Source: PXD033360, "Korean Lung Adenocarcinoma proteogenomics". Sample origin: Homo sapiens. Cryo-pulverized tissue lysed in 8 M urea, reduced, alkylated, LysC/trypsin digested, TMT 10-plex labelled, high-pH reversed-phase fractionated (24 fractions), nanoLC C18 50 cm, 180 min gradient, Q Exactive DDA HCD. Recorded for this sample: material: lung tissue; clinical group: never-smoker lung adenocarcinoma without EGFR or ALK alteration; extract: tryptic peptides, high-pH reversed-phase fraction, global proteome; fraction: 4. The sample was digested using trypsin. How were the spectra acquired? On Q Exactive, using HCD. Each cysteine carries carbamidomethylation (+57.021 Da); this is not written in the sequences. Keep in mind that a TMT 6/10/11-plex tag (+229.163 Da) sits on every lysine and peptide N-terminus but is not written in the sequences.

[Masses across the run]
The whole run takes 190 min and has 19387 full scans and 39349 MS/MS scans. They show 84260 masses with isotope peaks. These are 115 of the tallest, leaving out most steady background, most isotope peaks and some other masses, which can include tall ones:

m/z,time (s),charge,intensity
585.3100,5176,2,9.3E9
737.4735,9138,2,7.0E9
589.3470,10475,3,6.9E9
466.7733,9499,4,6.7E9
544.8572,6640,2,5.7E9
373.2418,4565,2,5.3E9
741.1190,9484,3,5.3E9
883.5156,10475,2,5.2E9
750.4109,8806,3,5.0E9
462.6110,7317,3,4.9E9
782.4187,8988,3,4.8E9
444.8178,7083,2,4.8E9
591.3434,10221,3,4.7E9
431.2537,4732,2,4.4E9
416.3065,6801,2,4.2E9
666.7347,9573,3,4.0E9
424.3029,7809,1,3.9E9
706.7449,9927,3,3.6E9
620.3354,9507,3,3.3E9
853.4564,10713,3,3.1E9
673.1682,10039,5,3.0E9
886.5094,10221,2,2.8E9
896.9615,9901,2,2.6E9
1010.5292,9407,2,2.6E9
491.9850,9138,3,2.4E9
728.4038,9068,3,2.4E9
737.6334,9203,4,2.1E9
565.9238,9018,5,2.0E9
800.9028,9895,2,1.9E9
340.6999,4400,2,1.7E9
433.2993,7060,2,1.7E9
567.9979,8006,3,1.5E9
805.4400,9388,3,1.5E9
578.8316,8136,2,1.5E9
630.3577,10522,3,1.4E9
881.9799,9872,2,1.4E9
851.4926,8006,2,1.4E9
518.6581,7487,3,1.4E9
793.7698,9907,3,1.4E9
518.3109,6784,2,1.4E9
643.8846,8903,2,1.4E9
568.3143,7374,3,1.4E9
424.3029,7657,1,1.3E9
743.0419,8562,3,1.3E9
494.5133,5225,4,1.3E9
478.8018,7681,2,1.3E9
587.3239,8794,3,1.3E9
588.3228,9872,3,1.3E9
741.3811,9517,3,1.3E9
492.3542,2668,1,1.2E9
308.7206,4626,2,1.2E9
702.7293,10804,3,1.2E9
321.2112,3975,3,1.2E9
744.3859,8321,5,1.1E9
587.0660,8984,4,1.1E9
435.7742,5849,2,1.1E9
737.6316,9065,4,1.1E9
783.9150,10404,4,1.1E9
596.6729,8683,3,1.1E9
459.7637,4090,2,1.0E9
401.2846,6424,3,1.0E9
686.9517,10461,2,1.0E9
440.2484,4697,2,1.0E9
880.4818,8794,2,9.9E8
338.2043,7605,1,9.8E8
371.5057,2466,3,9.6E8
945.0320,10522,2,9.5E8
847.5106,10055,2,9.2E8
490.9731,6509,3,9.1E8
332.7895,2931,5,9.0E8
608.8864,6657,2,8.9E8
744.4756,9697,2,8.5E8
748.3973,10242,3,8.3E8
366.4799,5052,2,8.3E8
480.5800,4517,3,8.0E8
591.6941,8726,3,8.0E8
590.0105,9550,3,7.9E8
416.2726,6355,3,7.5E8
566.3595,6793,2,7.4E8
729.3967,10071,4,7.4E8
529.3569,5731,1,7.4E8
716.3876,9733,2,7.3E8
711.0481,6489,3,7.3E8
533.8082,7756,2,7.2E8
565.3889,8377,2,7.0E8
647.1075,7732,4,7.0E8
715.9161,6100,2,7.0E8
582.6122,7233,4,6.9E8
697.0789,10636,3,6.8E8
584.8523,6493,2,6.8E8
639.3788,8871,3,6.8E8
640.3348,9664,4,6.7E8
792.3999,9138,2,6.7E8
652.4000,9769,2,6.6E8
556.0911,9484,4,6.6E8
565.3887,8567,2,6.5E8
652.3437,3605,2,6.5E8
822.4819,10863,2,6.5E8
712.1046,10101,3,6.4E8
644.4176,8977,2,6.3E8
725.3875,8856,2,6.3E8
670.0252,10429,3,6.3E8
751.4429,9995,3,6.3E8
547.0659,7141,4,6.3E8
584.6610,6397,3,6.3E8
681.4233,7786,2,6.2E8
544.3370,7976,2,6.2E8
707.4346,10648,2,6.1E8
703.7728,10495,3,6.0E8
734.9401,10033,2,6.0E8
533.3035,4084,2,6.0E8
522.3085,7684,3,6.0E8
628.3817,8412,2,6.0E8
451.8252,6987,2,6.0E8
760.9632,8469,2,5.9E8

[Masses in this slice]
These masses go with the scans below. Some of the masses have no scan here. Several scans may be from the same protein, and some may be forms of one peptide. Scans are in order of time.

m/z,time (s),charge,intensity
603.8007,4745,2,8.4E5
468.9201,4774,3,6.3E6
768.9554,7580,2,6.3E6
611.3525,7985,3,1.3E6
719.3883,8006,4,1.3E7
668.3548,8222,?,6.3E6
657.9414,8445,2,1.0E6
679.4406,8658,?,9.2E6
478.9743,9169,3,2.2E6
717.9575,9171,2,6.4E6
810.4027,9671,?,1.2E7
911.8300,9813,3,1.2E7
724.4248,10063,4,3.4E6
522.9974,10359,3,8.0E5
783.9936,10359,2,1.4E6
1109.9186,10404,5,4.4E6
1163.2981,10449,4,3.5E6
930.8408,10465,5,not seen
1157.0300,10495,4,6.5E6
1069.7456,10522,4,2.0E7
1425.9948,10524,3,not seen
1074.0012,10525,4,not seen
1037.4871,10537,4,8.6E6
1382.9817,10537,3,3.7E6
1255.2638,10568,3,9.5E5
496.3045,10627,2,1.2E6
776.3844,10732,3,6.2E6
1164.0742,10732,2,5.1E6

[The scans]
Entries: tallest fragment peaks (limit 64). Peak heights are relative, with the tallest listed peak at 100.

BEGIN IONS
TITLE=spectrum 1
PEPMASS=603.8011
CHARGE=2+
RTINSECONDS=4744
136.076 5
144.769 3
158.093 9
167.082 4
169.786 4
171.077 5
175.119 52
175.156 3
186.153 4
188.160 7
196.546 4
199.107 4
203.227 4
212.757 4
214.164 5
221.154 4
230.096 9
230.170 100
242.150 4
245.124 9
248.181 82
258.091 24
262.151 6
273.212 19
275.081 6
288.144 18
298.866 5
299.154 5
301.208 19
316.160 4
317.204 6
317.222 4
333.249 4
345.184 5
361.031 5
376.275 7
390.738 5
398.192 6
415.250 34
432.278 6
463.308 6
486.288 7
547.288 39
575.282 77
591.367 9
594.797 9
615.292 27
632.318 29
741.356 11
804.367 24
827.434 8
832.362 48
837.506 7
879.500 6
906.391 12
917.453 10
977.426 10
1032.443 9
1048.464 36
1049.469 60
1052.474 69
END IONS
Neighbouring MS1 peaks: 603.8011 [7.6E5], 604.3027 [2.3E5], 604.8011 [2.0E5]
Peptide matches: {"ANCPCISR": 0.98}
Peak assignments:
  158.09 y1-NH3
  175.12 y1
  230.17 tag ion
  245.12 y2-NH3
  262.15 y2
  273.21 a1
  301.21 b1
  415.25 b2
  547.29 a3
  575.28 b3
  594.80 precursor-H2O^2+
  615.29 y5-NH3
  632.32 y5
  804.37 a5
  832.36 b5
  906.39 y7

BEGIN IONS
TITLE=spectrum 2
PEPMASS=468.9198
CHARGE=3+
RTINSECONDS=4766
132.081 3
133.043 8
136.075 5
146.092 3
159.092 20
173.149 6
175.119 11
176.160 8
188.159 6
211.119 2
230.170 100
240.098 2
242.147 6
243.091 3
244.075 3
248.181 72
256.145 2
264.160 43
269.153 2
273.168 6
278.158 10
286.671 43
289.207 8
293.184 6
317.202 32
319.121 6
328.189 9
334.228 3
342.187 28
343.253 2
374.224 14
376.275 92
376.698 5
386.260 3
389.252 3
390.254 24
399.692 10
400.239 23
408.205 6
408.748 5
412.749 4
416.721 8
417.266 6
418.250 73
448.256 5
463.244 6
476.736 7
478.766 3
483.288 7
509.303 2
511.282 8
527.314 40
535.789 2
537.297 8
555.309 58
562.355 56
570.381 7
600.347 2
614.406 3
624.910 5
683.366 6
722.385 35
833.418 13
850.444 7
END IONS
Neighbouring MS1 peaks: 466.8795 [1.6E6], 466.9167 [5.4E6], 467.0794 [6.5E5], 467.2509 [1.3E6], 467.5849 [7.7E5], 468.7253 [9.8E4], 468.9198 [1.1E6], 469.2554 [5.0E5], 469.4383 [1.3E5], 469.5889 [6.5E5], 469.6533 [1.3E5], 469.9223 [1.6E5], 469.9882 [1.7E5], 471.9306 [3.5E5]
Peptide matches: {"STHQCWK": 0.99}
Peak assignments:
  133.04 imm(C(cam))
  159.09 imm(W)
  230.17 tag ion
  269.15 b3-H2O^2+
  273.17 y2-NH3^2+
  278.16 b3^2+
  289.21 a1
  317.20 b1
  342.19 b4^2+
  376.28 y1
  390.25 a2
  400.24 b2-H2O
  418.25 b2
  463.24 precursor-NH3^3+
  527.31 a3
  537.30 b3-H2O
  555.31 b3
  562.36 y2
  683.37 b4
  722.39 y3
  833.42 y4-NH3
  850.44 y4

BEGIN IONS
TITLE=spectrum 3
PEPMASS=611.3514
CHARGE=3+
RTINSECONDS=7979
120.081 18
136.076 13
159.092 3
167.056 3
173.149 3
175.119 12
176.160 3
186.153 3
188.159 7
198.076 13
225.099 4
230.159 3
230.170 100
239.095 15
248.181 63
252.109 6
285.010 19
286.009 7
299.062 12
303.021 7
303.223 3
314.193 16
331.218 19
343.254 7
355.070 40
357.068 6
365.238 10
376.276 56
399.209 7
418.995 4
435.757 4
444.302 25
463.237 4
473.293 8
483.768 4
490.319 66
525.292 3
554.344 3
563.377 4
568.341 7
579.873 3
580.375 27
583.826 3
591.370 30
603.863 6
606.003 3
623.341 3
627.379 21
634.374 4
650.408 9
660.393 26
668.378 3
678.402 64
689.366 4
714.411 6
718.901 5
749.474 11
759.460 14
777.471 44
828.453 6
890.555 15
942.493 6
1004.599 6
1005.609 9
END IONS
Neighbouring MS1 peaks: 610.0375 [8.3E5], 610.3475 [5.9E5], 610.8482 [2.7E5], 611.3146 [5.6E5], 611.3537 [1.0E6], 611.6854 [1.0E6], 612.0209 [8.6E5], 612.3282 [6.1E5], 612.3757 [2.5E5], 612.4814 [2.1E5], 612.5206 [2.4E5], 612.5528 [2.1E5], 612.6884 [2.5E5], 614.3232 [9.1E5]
Peptide matches: {"TLFSVINNSHNK": 0.99}
Peak assignments:
  120.08 imm(F)
  225.10 internal-SH
  230.17 tag ion
  252.11 internal-HN
  303.22 a1
  314.19 y3^2+
  331.22 b1
  376.28 y1
  444.30 b2
  463.24 y6-NH3^2+
  473.29 y2-NH3
  490.32 y2
  563.38 a3
  591.37 b3
  627.38 y3
  650.41 a4
  660.39 b4-H2O
  678.40 b4
  714.41 y4
  749.47 a5
  759.46 b5-H2O
  777.47 b5
  828.45 y5
  890.56 b6
  942.49 y6
  1004.60 b7

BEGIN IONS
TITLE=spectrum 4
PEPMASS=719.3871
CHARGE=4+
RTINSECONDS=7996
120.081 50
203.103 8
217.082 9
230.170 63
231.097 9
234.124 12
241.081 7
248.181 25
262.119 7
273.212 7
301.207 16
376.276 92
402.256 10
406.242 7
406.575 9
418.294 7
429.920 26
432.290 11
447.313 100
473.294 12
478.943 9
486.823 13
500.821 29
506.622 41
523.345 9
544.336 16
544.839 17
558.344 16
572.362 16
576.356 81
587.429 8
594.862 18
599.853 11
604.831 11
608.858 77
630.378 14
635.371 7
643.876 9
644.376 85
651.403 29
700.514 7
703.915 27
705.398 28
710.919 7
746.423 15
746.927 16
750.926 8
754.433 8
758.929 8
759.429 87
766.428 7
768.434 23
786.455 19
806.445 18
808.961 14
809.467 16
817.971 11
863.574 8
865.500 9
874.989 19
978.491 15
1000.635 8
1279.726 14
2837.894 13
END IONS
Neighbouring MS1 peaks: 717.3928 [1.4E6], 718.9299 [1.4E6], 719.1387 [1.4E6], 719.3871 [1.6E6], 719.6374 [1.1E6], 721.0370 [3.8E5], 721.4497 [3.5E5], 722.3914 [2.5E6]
Peptide matches: {"KLYHSEAFTVNFGDTEEAK isolated at M+1": 0.99}
Peak assignments:
  120.08 imm(F)
  203.10 internal-TE-CO
  217.08 internal-SE
  230.17 tag ion
  231.10 internal-TE
  234.12 internal-NF-CO
  262.12 internal-NF
  376.28 y1
  406.24 b6^3+
  406.58 b6^3+ iso1
  429.92 b7^3+
  432.29 b3^2+
  447.31 y2
  478.94 b8^3+
  500.82 b4^2+
  544.34 b5^2+
  544.84 b5^2+ iso1
  558.34 y3-H2O
  576.36 y3
  587.43 b1
  599.85 b6-H2O^2+
  608.86 b6^2+
  635.37 b7-H2O^2+
  644.38 b7^2+
  700.51 b2
  705.40 y4
  759.43 b9-H2O^2+
  768.43 b9^2+
  806.45 y5
  808.96 b10-H2O^2+
  809.47 b10-H2O^2+ iso1
  817.97 b10^2+
  863.57 b3
  874.99 b11^2+
  978.49 y7
  1000.64 b4

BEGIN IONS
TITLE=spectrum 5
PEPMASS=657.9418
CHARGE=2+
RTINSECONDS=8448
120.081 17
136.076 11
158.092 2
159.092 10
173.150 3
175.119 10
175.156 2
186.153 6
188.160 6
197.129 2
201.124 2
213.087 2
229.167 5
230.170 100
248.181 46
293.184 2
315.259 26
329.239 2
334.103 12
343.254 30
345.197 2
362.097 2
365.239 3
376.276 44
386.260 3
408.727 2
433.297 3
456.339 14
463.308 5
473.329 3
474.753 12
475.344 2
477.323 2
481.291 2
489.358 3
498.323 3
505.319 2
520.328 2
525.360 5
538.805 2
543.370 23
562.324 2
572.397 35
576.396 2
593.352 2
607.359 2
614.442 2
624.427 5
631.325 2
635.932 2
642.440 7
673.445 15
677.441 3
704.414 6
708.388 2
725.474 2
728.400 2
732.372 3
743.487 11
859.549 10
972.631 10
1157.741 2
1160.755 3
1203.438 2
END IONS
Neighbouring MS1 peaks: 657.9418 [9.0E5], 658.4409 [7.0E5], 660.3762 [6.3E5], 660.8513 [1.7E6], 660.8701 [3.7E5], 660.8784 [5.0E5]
Peptide matches: {"IISVTPVK": 0.99}
Peak assignments:
  197.13 internal-PV
  201.12 internal-IS
  230.17 tag ion
  315.26 a1
  343.25 b1
  376.28 y1
  456.34 b2
  475.34 y2
  525.36 b3-H2O
  543.37 b3
  572.40 y3
  614.44 a4
  624.43 b4-H2O
  642.44 b4
  673.45 y4
  725.47 b5-H2O
  743.49 b5
  859.55 y6
  972.63 y7

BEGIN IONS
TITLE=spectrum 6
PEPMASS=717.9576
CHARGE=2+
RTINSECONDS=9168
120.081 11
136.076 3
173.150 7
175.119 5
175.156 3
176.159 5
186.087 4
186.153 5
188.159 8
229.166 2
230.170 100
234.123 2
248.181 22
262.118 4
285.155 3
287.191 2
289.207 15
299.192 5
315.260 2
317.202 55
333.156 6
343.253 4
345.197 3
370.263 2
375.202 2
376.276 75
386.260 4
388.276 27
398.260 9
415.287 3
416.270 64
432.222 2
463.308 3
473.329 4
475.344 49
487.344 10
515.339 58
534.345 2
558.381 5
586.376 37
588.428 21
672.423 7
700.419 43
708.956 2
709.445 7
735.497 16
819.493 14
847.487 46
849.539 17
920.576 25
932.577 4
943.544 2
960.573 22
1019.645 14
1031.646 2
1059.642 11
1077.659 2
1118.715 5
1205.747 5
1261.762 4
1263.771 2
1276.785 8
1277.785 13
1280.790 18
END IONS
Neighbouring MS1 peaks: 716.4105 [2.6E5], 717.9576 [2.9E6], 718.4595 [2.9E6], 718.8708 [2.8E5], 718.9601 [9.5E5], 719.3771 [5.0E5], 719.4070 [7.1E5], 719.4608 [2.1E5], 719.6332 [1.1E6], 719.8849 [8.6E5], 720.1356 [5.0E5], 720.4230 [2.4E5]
Peptide matches: {"SVVANFIVK": 0.99}
Peak assignments:
  120.08 imm(F)
  186.09 internal-AN
  230.17 tag ion
  234.12 internal-NF-CO
  262.12 internal-NF
  285.16 internal-VAN
  289.21 a1
  317.20 b1
  333.16 internal-ANF
  375.20 internal-NFI
  376.28 y1
  388.28 a2
  398.26 b2-H2O
  416.27 b2
  432.22 internal-VANF
  475.34 y2
  487.34 a3
  515.34 b3
  558.38 a4
  586.38 b4
  588.43 y3
  672.42 a5
  700.42 b5
  708.96 precursor-H2O^2+
  709.45 precursor-NH3^2+
  735.50 y4
  819.49 a6
  847.49 b6
  849.54 y5
  920.58 y6
  932.58 a7
  943.54 b7-NH3
  960.57 b7
  1019.65 y7
  1031.65 a8
  1059.64 b8
  1118.72 y8

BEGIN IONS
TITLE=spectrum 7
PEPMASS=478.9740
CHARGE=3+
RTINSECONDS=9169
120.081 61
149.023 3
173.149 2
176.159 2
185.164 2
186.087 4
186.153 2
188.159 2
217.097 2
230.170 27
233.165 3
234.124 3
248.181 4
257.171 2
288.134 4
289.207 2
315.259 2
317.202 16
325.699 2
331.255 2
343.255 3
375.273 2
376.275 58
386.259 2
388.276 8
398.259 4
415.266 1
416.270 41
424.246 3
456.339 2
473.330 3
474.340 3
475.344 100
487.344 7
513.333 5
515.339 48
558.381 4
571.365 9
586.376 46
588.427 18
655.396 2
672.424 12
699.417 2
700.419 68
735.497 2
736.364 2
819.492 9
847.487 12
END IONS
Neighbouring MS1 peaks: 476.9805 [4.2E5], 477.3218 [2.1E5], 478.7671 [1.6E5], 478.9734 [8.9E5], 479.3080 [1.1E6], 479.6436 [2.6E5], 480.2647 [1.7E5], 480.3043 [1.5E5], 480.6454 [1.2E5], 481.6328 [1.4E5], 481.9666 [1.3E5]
Same neutral mass as scan 6, in a different charge state and at about the same time. Shared peaks include that scan's b3, b4, b5, b6, y1, y2, y3 and y4.
Peptide matches: {"SVVANFIVK": 0.99}
Peak assignments:
  120.08 imm(F)
  186.09 internal-AN
  230.17 tag ion
  289.21 a1
  317.20 b1
  376.28 y1
  388.28 a2
  398.26 b2-H2O
  416.27 b2
  475.34 y2
  487.34 a3
  515.34 b3
  558.38 a4
  586.38 b4
  588.43 y3
  672.42 a5
  700.42 b5
  735.50 y4
  819.49 a6
  847.49 b6

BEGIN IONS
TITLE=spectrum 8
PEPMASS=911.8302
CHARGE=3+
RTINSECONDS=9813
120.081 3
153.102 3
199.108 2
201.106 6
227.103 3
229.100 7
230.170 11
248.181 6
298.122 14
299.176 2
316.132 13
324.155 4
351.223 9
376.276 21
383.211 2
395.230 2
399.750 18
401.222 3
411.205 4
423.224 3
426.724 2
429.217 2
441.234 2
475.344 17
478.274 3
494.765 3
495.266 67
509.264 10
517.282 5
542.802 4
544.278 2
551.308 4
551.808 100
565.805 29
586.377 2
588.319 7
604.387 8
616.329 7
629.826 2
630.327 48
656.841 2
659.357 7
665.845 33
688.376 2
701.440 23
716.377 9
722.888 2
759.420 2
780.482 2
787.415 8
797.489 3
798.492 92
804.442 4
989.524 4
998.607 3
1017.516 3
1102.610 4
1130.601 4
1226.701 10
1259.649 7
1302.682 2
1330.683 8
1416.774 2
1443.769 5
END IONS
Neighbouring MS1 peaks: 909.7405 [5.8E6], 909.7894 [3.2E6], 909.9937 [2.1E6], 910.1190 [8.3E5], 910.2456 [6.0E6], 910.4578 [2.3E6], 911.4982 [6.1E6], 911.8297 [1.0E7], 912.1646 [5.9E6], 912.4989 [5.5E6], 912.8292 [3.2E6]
Peptide matches: {"GTEAAGAM[+15.9949]FLEAIPMSIPPEVK": 0.90}
Peak assignments:
  120.08 imm(F)
  230.17 tag ion
  298.12 internal-PMS-H2O
  316.13 internal-PMS
  324.16 internal-PPE
  351.22 y4^2+
  376.28 y1
  395.23 internal-SIPP
  399.75 y5^2+
  423.22 internal-PPEV
  429.22 internal-IPMS
  475.34 y2
  517.28 b3
  586.38 y3-H2O
  588.32 b4
  604.39 y3
  659.36 b5
  701.44 y4
  716.38 b6
  759.42 a7
  780.48 y5-H2O
  787.42 b7
  798.49 y5
  998.61 y7
  1017.52 b9-CH4SO
  1130.60 b10-CH4SO
  1226.70 y9
  1259.65 b11-CH4SO
  1330.68 b12-CH4SO
  1443.77 b13-CH4SO

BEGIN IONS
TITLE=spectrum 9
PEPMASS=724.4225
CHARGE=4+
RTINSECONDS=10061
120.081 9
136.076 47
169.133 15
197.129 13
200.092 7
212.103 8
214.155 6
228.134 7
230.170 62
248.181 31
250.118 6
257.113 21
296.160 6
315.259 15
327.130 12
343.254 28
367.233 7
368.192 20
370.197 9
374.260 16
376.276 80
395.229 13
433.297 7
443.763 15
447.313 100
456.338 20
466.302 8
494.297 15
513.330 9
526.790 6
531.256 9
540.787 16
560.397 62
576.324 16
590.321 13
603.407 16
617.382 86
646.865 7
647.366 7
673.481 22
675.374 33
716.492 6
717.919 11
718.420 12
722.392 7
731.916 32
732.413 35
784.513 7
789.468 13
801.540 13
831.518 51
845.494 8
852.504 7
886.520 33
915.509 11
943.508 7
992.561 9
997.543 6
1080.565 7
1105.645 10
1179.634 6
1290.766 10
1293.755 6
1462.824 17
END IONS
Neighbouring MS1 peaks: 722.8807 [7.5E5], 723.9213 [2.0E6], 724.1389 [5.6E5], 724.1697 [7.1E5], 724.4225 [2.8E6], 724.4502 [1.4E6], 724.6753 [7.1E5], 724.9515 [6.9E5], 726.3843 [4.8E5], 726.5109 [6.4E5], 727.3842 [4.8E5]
Peptide matches: {"FGLPSPDHVLGLPVGNYVQLLAK isolated at M+2": 0.65, "FGLPSPDHVLGLPVGN[+0.9840]YVQLLAK isolated at M+1": 0.35}
A deamidated peptide is hard to tell from a heavier isotope of the unmodified one.
Peak assignments, assuming the first:
  120.08 imm(F)
  136.08 imm(Y)
  230.17 tag ion
  367.23 internal-GLPV
  368.19 internal-PVGN
  376.28 y1
  395.23 internal-LPSP
  447.31 y2
  531.26 internal-PVGNY
  540.79 b8^2+
  560.40 y3
  590.32 b9^2+
  646.87 b10^2+
  647.37 b10^2+ iso1
  673.48 y4
  675.37 b11^2+
  731.92 b12^2+
  732.41 b12^2+ iso1
  784.51 y5-NH3
  801.54 y5
  915.51 b16^2+
  943.51 b7
  1080.57 b8
  1179.63 b9
  1462.82 b12

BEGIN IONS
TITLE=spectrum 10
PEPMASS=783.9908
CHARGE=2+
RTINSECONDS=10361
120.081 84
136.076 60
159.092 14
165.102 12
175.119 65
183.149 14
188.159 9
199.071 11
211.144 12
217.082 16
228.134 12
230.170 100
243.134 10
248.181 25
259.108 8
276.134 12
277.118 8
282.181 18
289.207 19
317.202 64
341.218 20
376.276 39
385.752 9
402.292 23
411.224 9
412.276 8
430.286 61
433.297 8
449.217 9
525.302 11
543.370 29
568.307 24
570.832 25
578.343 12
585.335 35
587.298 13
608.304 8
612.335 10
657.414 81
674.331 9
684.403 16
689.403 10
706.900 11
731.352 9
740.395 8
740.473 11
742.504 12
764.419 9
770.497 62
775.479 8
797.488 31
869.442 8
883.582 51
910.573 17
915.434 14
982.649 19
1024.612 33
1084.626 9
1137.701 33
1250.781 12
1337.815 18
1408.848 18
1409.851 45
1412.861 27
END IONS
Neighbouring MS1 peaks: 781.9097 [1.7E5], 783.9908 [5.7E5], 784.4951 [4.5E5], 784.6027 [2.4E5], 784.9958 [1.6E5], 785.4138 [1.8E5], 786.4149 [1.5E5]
Peptide matches: {"SIINIIVPLAER": 0.99}
Peak assignments:
  175.12 y1
  183.15 internal-PL-CO
  211.14 internal-PL
  228.13 internal-IN
  230.17 tag ion
  282.18 internal-PLA
  289.21 a1
  317.20 b1
  341.22 internal-IIN
  402.29 a2
  411.22 internal-PLAE
  412.28 b2-H2O
  430.29 b2
  543.37 b3
  568.31 y5-NH3
  585.34 y5
  657.41 b4
  684.40 y6
  742.50 a5
  770.50 b5
  775.48 precursor-NH3^2+
  797.49 y7
  883.58 b6
  910.57 y8
  982.65 b7
  1024.61 y9
  1137.70 y10
  1250.78 y11

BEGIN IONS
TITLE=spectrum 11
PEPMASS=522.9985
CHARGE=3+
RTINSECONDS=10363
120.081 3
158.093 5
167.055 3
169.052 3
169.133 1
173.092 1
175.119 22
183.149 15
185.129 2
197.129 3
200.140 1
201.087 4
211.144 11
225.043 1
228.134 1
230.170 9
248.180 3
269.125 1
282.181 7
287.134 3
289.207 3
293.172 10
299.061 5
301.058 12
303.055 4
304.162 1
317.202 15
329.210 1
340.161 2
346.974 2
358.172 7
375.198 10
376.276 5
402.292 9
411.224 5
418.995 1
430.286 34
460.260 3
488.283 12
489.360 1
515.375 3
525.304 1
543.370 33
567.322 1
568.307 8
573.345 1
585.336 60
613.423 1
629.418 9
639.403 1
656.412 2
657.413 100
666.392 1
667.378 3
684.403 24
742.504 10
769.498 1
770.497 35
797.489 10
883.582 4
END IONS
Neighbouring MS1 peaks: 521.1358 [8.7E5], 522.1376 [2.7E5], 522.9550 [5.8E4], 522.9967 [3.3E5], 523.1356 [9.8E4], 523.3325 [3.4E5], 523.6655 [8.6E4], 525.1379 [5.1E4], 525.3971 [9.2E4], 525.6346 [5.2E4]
Same neutral mass as scan 10, at another charge and at about the same time. Recurring here: scan 10's b3, b4, b5, b6, y1, y5, y6 and y7.
Peptide matches: {"SIINIIVPLAER": 0.99}
Peak assignments:
  158.09 y1-NH3
  169.13 internal-VP-CO
  173.09 internal-AE-CO
  175.12 y1
  183.15 internal-PL-CO
  185.13 internal-LA
  197.13 internal-VP
  200.14 internal-IN-CO
  201.09 internal-AE
  211.14 internal-PL
  228.13 internal-IN
  230.17 tag ion
  282.18 internal-PLA
  287.13 y2-NH3
  289.21 a1
  293.17 y5^2+
  304.16 y2
  317.20 b1
  358.17 y3-NH3
  375.20 y3
  402.29 a2
  411.22 internal-PLAE
  430.29 b2
  488.28 y4
  515.38 a3
  543.37 b3
  567.32 y5-H2O
  568.31 y5-NH3
  585.34 y5
  629.42 a4
  639.40 b4-H2O
  657.41 b4
  666.39 y6-H2O
  667.38 y6-NH3
  684.40 y6
  742.50 a5
  770.50 b5
  797.49 y7
  883.58 b6

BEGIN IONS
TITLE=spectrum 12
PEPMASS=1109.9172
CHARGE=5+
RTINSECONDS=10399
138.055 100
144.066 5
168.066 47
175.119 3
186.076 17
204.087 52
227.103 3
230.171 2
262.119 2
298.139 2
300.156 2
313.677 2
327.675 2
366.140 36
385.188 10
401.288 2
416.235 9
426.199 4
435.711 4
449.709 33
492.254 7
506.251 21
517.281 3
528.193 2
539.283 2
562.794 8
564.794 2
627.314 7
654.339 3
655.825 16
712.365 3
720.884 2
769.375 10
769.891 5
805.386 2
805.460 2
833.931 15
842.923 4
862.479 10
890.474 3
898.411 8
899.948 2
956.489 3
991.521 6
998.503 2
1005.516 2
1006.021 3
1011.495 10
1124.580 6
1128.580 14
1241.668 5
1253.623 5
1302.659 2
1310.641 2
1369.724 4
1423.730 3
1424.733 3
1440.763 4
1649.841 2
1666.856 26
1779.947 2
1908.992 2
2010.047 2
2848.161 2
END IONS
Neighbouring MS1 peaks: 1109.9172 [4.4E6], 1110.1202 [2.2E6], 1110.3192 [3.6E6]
Peptide matches: no peptide assigned

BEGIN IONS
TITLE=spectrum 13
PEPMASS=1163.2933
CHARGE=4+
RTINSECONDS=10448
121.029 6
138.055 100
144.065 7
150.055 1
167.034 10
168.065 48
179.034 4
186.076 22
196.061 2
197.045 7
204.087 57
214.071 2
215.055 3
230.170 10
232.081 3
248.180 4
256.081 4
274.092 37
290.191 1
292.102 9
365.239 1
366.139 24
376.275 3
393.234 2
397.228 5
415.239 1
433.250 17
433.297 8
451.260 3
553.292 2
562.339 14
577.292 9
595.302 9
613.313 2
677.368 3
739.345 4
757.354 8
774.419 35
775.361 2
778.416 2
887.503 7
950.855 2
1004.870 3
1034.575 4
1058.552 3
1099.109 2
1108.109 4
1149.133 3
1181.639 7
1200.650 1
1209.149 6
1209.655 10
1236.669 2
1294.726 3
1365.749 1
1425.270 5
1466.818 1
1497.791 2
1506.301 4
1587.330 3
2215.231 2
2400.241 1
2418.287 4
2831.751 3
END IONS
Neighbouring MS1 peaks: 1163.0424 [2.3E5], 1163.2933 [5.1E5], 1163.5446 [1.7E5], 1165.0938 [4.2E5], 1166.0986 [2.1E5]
Peptide matches: no peptide assigned

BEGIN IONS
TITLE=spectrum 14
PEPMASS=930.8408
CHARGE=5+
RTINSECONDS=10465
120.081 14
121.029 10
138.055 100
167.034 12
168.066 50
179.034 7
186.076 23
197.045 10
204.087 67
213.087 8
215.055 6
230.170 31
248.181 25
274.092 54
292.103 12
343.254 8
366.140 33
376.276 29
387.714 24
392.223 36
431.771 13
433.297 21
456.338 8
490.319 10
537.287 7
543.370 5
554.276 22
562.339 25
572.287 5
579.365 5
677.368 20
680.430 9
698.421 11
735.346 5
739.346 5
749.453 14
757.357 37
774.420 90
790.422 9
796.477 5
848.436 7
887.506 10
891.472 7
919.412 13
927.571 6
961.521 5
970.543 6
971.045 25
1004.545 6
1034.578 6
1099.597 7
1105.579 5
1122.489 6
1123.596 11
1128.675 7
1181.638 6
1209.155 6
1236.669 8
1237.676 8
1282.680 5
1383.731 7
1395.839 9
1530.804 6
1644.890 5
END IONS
Peptide matches: {"YLGNATAIFFLPDEGK with an N-glycan of about 2434 Da, composition not settled, taking the precursor as the M+2 isotope peak": 0.90}
Peak assignments:
  120.08 imm(F)
  138.06 ox HexNAc fragment
  168.07 ox HexNAc-2H2O
  186.08 ox HexNAc-H2O
  204.09 ox HexNAc
  213.09 internal-PD
  230.17 tag ion
  274.09 ox NeuAc-H2O
  292.10 ox NeuAc
  366.14 ox HexHexNAc
  376.28 y1
  387.71 y5^2+
  433.30 y2
  562.34 y3
  677.37 y4
  774.42 y5
  887.51 y6
  1034.58 y7
  1181.64 y8
  1209.16 Y1^2+
  1383.73 Y2+Fuc^2+

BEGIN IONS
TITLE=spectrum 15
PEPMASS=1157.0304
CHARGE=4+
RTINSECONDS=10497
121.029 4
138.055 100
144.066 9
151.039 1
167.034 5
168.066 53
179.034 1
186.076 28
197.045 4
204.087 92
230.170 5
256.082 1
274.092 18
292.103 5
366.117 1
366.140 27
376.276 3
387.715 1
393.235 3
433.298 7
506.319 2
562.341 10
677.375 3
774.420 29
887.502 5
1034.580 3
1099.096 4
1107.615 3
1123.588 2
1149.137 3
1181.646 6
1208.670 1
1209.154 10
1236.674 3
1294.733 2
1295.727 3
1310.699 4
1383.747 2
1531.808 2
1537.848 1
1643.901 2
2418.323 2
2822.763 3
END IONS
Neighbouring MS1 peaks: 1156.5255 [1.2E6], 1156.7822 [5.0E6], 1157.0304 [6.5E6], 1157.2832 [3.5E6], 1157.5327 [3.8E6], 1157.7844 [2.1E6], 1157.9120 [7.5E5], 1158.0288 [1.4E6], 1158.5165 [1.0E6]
Peptide matches: {"YLGNATAIFFLPDEGK plus an N-glycan near 2409 Da; its composition is open, taking the precursor as the M+2 isotope peak": 0.90}
Peak assignments:
  138.06 ox HexNAc fragment
  144.07 ox HexNAc fragment
  168.07 ox HexNAc-2H2O
  186.08 ox HexNAc-H2O
  204.09 ox HexNAc
  230.17 tag ion
  274.09 ox NeuAc-H2O
  292.10 ox NeuAc
  366.14 ox HexHexNAc
  376.28 y1
  387.72 y5^2+
  393.24 b1
  433.30 y2
  506.32 b2
  562.34 y3
  677.38 b4
  774.42 y5
  887.50 y6
  1034.58 y7
  1107.62 Y0^2+
  1181.65 y8
  1209.15 Y1^2+
  1294.73 y9
  1295.73 y9 iso1
  1310.70 b10-NH3
  1537.85 b12

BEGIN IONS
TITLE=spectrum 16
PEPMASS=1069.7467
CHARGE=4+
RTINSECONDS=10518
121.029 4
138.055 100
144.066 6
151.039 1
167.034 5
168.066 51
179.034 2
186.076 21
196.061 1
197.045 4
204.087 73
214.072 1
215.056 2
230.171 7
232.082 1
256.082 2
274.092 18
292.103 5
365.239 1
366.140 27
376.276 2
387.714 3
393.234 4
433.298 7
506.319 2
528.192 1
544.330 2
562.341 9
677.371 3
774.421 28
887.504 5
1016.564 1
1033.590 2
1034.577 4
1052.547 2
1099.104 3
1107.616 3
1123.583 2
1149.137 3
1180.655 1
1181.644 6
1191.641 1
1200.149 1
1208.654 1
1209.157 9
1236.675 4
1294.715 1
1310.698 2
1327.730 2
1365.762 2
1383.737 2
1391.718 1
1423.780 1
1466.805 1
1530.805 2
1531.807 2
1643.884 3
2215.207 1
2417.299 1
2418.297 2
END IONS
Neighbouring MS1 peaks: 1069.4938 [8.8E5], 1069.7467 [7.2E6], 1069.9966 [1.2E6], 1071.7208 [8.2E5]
Peptide matches: {"YLGNATAIFFLPDEGK carrying about 2061 Da of N-glycan of unsettled composition, taking the precursor as the M+1 isotope peak": 0.90}
Peak assignments:
  138.06 ox HexNAc fragment
  144.07 ox HexNAc fragment
  168.07 ox HexNAc-2H2O
  186.08 ox HexNAc-H2O
  204.09 ox HexNAc
  230.17 tag ion
  365.24 a1
  366.14 ox HexHexNAc
  376.28 y1
  387.71 y5^2+
  393.23 b1
  433.30 y2
  506.32 b2
  528.19 ox Hex2HexNAc
  544.33 y3-H2O
  562.34 y3
  774.42 y5
  887.50 y6
  1016.56 b8-NH3
  1033.59 b8
  1034.58 y7
  1107.62 Y0^2+
  1180.66 b9
  1181.64 y8
  1209.16 Y1^2+
  1310.70 b10-NH3
  1327.73 b10
  1365.76 y10
  1383.74 Y2+Fuc^2+
  1391.72 Y3^2+
  1423.78 b11-NH3
  1466.81 y11
  2417.30 Y1
  2418.30 Y1 iso1

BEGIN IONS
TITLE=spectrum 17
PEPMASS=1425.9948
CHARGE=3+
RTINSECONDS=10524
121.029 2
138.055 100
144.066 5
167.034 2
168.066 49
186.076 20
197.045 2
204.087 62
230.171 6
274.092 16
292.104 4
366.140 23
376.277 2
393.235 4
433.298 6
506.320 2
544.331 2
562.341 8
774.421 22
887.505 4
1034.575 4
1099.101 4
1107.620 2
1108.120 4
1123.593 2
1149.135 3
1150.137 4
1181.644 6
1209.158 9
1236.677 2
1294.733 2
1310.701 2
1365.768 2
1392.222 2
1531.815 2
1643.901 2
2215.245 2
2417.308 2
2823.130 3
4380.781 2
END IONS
Peptide matches: {"YLGNATAIFFLPDEGK plus an N-glycan near 2061 Da; its composition is open, taking the precursor as the M+1 isotope peak": 0.90}
Peak assignments:
  138.06 ox HexNAc fragment
  144.07 ox HexNAc fragment
  168.07 ox HexNAc-2H2O
  186.08 ox HexNAc-H2O
  204.09 ox HexNAc
  230.17 tag ion
  366.14 ox HexHexNAc
  376.28 y1
  393.24 b1
  433.30 y2
  506.32 b2
  544.33 y3-H2O
  562.34 y3
  774.42 y5
  887.51 y6
  1034.58 y7
  1107.62 Y0^2+
  1108.12 Y0^2+ iso1
  1181.64 y8
  1209.16 Y1^2+
  1294.73 y9
  1310.70 b10-NH3
  1365.77 y10
  2417.31 Y1

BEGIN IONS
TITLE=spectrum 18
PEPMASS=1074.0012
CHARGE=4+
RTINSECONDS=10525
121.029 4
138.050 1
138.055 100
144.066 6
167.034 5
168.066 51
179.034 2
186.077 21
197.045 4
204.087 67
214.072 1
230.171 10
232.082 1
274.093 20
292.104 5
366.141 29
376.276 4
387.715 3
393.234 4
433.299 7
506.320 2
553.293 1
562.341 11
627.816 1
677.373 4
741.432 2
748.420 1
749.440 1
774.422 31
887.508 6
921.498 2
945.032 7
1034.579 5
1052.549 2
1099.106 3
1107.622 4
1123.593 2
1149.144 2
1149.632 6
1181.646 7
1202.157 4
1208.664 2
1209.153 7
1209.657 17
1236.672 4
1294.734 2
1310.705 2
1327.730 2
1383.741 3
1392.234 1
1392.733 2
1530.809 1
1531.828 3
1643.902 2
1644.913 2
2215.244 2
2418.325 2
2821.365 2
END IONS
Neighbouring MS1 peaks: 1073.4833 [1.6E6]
Peptide matches: {"YLGNATAIFFLPDEGK plus an N-glycan near 2077 Da; its composition is open, taking the precursor as the M+2 isotope peak": 0.90}
Peak assignments:
  138.06 ox HexNAc fragment
  144.07 ox HexNAc fragment
  168.07 ox HexNAc-2H2O
  186.08 ox HexNAc-H2O
  204.09 ox HexNAc
  230.17 tag ion
  366.14 ox HexHexNAc
  376.28 y1
  387.72 y5^2+
  393.23 b1
  433.30 y2
  506.32 b2
  562.34 y3
  748.42 b5
  774.42 y5
  887.51 y6
  1034.58 y7
  1107.62 Y0^2+
  1181.65 y8
  1209.15 Y1^2+
  1209.66 Y1^2+ iso1
  1294.73 y9
  1310.71 b10-NH3
  1327.73 b10
  1383.74 Y2+Fuc^2+

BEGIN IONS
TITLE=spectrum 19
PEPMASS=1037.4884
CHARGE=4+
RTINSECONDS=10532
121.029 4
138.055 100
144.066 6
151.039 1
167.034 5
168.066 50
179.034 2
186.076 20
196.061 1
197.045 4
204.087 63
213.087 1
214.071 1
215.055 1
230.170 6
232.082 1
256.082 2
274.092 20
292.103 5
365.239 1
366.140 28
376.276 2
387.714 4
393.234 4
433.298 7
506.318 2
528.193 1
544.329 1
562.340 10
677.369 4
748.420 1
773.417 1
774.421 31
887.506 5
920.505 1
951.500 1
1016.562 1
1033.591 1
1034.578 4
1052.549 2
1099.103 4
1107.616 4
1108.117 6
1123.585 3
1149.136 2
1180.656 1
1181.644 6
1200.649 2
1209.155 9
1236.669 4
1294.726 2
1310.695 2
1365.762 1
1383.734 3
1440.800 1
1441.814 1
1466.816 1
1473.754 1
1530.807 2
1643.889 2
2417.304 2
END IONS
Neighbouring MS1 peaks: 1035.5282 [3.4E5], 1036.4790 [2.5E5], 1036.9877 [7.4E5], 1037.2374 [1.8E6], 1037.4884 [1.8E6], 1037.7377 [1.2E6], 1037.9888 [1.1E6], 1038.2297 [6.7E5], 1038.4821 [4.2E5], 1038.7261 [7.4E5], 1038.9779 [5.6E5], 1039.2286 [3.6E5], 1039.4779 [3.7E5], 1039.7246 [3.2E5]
Peptide matches: {"YLGNATAIFFLPDEGK, glycosylated (about 1931 Da of glycan, composition uncertain), taking the precursor as the M+2 isotope peak": 0.90}
Peak assignments:
  138.06 ox HexNAc fragment
  144.07 ox HexNAc fragment
  168.07 ox HexNAc-2H2O
  186.08 ox HexNAc-H2O
  204.09 ox HexNAc
  213.09 internal-PD
  230.17 tag ion
  365.24 a1
  366.14 ox HexHexNAc
  376.28 y1
  387.71 y5^2+
  393.23 b1
  433.30 y2
  506.32 b2
  528.19 ox Hex2HexNAc
  544.33 y3-H2O
  562.34 y3
  748.42 b5
  774.42 y5
  887.51 y6
  920.51 b7
  1016.56 b8-NH3
  1033.59 b8
  1034.58 y7
  1107.62 Y0^2+
  1108.12 Y0^2+ iso1
  1180.66 b9
  1181.64 y8
  1209.16 Y1^2+
  1294.73 y9
  1310.70 b10-NH3
  1365.76 y10
  1383.73 Y2+Fuc^2+
  1440.80 b11
  1441.81 b11 iso1
  1466.82 y11
  2417.30 Y1

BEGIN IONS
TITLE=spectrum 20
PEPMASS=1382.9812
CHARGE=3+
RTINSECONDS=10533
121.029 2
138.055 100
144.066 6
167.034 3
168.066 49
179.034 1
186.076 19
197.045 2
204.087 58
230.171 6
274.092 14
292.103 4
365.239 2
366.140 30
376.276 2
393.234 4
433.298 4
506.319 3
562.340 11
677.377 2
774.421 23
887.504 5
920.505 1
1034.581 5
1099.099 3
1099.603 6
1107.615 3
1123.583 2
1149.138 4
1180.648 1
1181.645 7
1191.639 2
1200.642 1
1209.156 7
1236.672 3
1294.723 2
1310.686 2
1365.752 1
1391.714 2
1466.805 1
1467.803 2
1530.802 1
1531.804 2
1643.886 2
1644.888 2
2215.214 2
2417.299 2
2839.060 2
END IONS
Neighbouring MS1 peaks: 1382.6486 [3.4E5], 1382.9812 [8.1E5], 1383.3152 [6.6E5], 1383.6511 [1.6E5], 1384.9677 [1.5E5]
Peptide matches: {"YLGNATAIFFLPDEGK, glycosylated (about 1931 Da of glycan, composition uncertain), taking the precursor as the M+2 isotope peak": 0.90}
Peak assignments:
  138.06 ox HexNAc fragment
  144.07 ox HexNAc fragment
  168.07 ox HexNAc-2H2O
  186.08 ox HexNAc-H2O
  204.09 ox HexNAc
  230.17 tag ion
  365.24 a1
  366.14 ox HexHexNAc
  376.28 y1
  393.23 b1
  433.30 y2
  506.32 b2
  562.34 y3
  677.38 b4
  774.42 y5
  887.50 y6
  920.51 b7
  1034.58 y7
  1107.62 Y0^2+
  1180.65 b9
  1181.65 y8
  1209.16 Y1^2+
  1294.72 y9
  1365.75 y10
  1391.71 Y3^2+
  1466.81 y11
  1467.80 y11 iso1
  2417.30 Y1

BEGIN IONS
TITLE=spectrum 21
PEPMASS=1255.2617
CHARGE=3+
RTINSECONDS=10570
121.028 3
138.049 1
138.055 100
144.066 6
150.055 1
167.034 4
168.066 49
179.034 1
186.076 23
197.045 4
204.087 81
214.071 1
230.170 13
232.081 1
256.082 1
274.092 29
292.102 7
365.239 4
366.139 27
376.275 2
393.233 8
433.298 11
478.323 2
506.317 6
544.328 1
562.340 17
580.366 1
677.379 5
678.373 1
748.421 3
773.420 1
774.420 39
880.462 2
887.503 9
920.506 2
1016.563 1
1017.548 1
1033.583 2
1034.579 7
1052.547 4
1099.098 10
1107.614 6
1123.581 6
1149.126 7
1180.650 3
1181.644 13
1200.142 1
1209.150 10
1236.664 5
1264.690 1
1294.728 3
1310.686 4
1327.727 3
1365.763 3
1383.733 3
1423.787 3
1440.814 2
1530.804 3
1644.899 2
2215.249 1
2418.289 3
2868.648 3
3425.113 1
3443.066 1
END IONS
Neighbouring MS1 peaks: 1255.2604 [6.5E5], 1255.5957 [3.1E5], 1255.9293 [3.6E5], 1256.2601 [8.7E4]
Peptide matches: {"YLGN[+1548.5448]ATAIFFLPDEGK isolated at M+1": 0.90}
Peak assignments:
  138.06 ox HexNAc fragment
  144.07 ox HexNAc fragment
  168.07 ox HexNAc-2H2O
  186.08 ox HexNAc-H2O
  204.09 ox HexNAc
  230.17 tag ion
  274.09 ox NeuAc-H2O
  292.10 ox NeuAc
  365.24 a1
  366.14 ox HexHexNAc
  376.28 y1
  393.23 b1
  433.30 y2
  478.32 a2
  506.32 b2
  544.33 y3-H2O
  562.34 y3
  677.38 b4
  748.42 b5
  774.42 y5
  887.50 y6
  920.51 b7
  1016.56 b8-NH3
  1017.55 y7-NH3
  1033.58 b8
  1034.58 y7
  1107.61 Y0^2+
  1180.65 b9
  1181.64 y8
  1209.15 Y1^2+
  1294.73 y9
  1310.69 b10-NH3
  1327.73 b10
  1365.76 y10
  1423.79 b11-NH3
  1440.81 b11

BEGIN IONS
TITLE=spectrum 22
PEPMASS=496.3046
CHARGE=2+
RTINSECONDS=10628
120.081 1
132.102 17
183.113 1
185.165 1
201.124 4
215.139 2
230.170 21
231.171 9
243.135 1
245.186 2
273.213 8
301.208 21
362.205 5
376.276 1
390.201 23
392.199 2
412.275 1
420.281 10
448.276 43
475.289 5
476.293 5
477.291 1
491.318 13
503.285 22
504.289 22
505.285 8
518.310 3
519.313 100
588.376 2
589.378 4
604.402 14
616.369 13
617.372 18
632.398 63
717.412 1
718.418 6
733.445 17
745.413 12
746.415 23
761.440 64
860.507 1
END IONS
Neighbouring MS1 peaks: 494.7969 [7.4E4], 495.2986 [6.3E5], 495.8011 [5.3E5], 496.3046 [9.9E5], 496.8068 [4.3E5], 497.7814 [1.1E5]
Peptide matches: {"AFALEVI": 0.98}
Peak assignments:
  120.08 imm(F)
  132.10 y1
  215.14 internal-LE-CO
  230.17 tag ion
  231.17 y2
  243.14 internal-LE
  273.21 a1
  301.21 b1
  420.28 a2
  448.28 b2
  491.32 a3
  519.31 b3
  604.40 a4
  632.40 b4
  733.45 a5
  761.44 b5
  860.51 b6

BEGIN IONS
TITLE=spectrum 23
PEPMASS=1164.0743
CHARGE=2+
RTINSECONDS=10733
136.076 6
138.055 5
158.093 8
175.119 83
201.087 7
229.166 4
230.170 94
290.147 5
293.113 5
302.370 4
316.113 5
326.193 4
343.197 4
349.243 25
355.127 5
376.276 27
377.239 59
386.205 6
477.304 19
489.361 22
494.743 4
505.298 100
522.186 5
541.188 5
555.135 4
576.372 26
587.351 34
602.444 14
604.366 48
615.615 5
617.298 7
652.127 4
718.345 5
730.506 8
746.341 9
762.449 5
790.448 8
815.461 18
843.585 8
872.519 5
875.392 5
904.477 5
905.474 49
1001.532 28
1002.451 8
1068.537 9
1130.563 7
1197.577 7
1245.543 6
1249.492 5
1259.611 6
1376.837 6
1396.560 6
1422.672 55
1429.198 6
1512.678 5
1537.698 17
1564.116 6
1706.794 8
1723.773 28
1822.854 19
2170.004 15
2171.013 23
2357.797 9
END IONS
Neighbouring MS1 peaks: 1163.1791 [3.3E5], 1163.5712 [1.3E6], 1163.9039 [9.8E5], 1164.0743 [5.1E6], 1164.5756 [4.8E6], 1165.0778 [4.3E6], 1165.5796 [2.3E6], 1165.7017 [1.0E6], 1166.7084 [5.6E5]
Peptide matches: {"FQVWDYEEGEVEALLDR": 0.99}
Peak assignments:
  136.08 imm(Y)
  158.09 y1-NH3
  175.12 y1
  201.09 internal-EA
  230.17 tag ion
  290.15 y2
  293.11 internal-YE
  316.11 internal-EEG
  349.24 a1
  377.24 b1
  386.21 y3-NH3
  477.30 a2
  505.30 b2
  576.37 a3
  587.35 y5
  604.37 b3
  762.45 a4
  790.45 b4
  815.46 y7
  905.47 b5
  1001.53 y9
  1068.54 b6
  1130.56 y10
  1197.58 b7
  1259.61 y11
  1422.67 y12
  1512.68 b10
  1537.70 y13
  1723.77 y14
  1822.85 y15

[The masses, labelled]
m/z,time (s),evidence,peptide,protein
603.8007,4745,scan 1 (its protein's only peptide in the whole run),ANCPCISR,KDM3B (rests on one peptide)
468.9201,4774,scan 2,STHQCWK,PPA2
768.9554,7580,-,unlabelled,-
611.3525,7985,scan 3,TLFSVINNSHNK,PDS5A
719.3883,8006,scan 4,KLYHSEAFTVNFGDTEEAK isolated at M+1,SERPINA1
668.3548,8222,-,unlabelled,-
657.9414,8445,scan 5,IISVTPVK,PDS5A
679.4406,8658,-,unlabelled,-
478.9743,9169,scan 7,SVVANFIVK,PDS5A
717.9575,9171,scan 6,SVVANFIVK,PDS5A
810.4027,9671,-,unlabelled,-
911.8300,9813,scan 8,GTEAAGAM[+15.9949]FLEAIPMSIPPEVK,SERPINA1
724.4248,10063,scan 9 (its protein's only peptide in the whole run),FGLPSPDHVLGLPVGNYVQLLAK isolated at M+2 (uncertain),CYB5R2 (rests on one peptide)
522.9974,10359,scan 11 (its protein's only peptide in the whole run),SIINIIVPLAER,CSGALNACT2 (rests on one peptide)
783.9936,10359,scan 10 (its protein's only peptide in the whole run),SIINIIVPLAER,CSGALNACT2 (rests on one peptide)
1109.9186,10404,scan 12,unlabelled,-
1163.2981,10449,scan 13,unlabelled,-
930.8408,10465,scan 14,"YLGNATAIFFLPDEGK, glycosylated (about 2434 Da of glycan, composition uncertain), taking the precursor as the M+2 isotope peak",SERPINA1
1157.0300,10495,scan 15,"YLGNATAIFFLPDEGK carrying about 2409 Da of N-glycan of unsettled composition, taking the precursor as the M+2 isotope peak",SERPINA1
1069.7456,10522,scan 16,"YLGNATAIFFLPDEGK with an N-glycan of about 2061 Da, composition not settled, taking the precursor as the M+1 isotope peak",SERPINA1
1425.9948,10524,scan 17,"YLGNATAIFFLPDEGK carrying about 2061 Da of N-glycan of unsettled composition, taking the precursor as the M+1 isotope peak",SERPINA1
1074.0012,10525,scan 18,"YLGNATAIFFLPDEGK with an N-glycan of about 2077 Da, composition not settled, taking the precursor as the M+2 isotope peak",SERPINA1
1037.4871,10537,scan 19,"YLGNATAIFFLPDEGK with an N-glycan of about 1931 Da, composition not settled, taking the precursor as the M+2 isotope peak",SERPINA1
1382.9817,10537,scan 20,"YLGNATAIFFLPDEGK plus an N-glycan near 1931 Da; its composition is open, taking the precursor as the M+2 isotope peak",SERPINA1
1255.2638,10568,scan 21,YLGN[+1548.5448]ATAIFFLPDEGK isolated at M+1,SERPINA1
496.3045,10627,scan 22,AFALEVI,PPA2
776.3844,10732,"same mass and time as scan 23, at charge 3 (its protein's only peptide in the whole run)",FQVWDYEEGEVEALLDR,DNPH1 (rests on one peptide)
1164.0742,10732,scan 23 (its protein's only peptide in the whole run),FQVWDYEEGEVEALLDR,DNPH1 (rests on one peptide)

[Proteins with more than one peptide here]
- Scans 2 and 22: 2 peptides of Inorganic pyrophosphatase 2, mitochondrial (PPA2, Q9H2U2). These scans cover residues 262-268 and 270-276 of its 334 residues.
- Scans 3, 5, 6 and 7: 3 peptides of Sister chromatid cohesion protein PDS5 homolog A (PDS5A, Q29RF7). These scans cover residues 170-181, 797-805 and 1204-1211 of its 1337 residues.
- Scans 4, 8, 14, 15, 16, 17, 18, 19, 20 and 21: 3 peptides of Alpha-1-antitrypsin (SERPINA1, P01009). These scans cover residues 160-178, 268-283 and 368-389 of its 418 residues.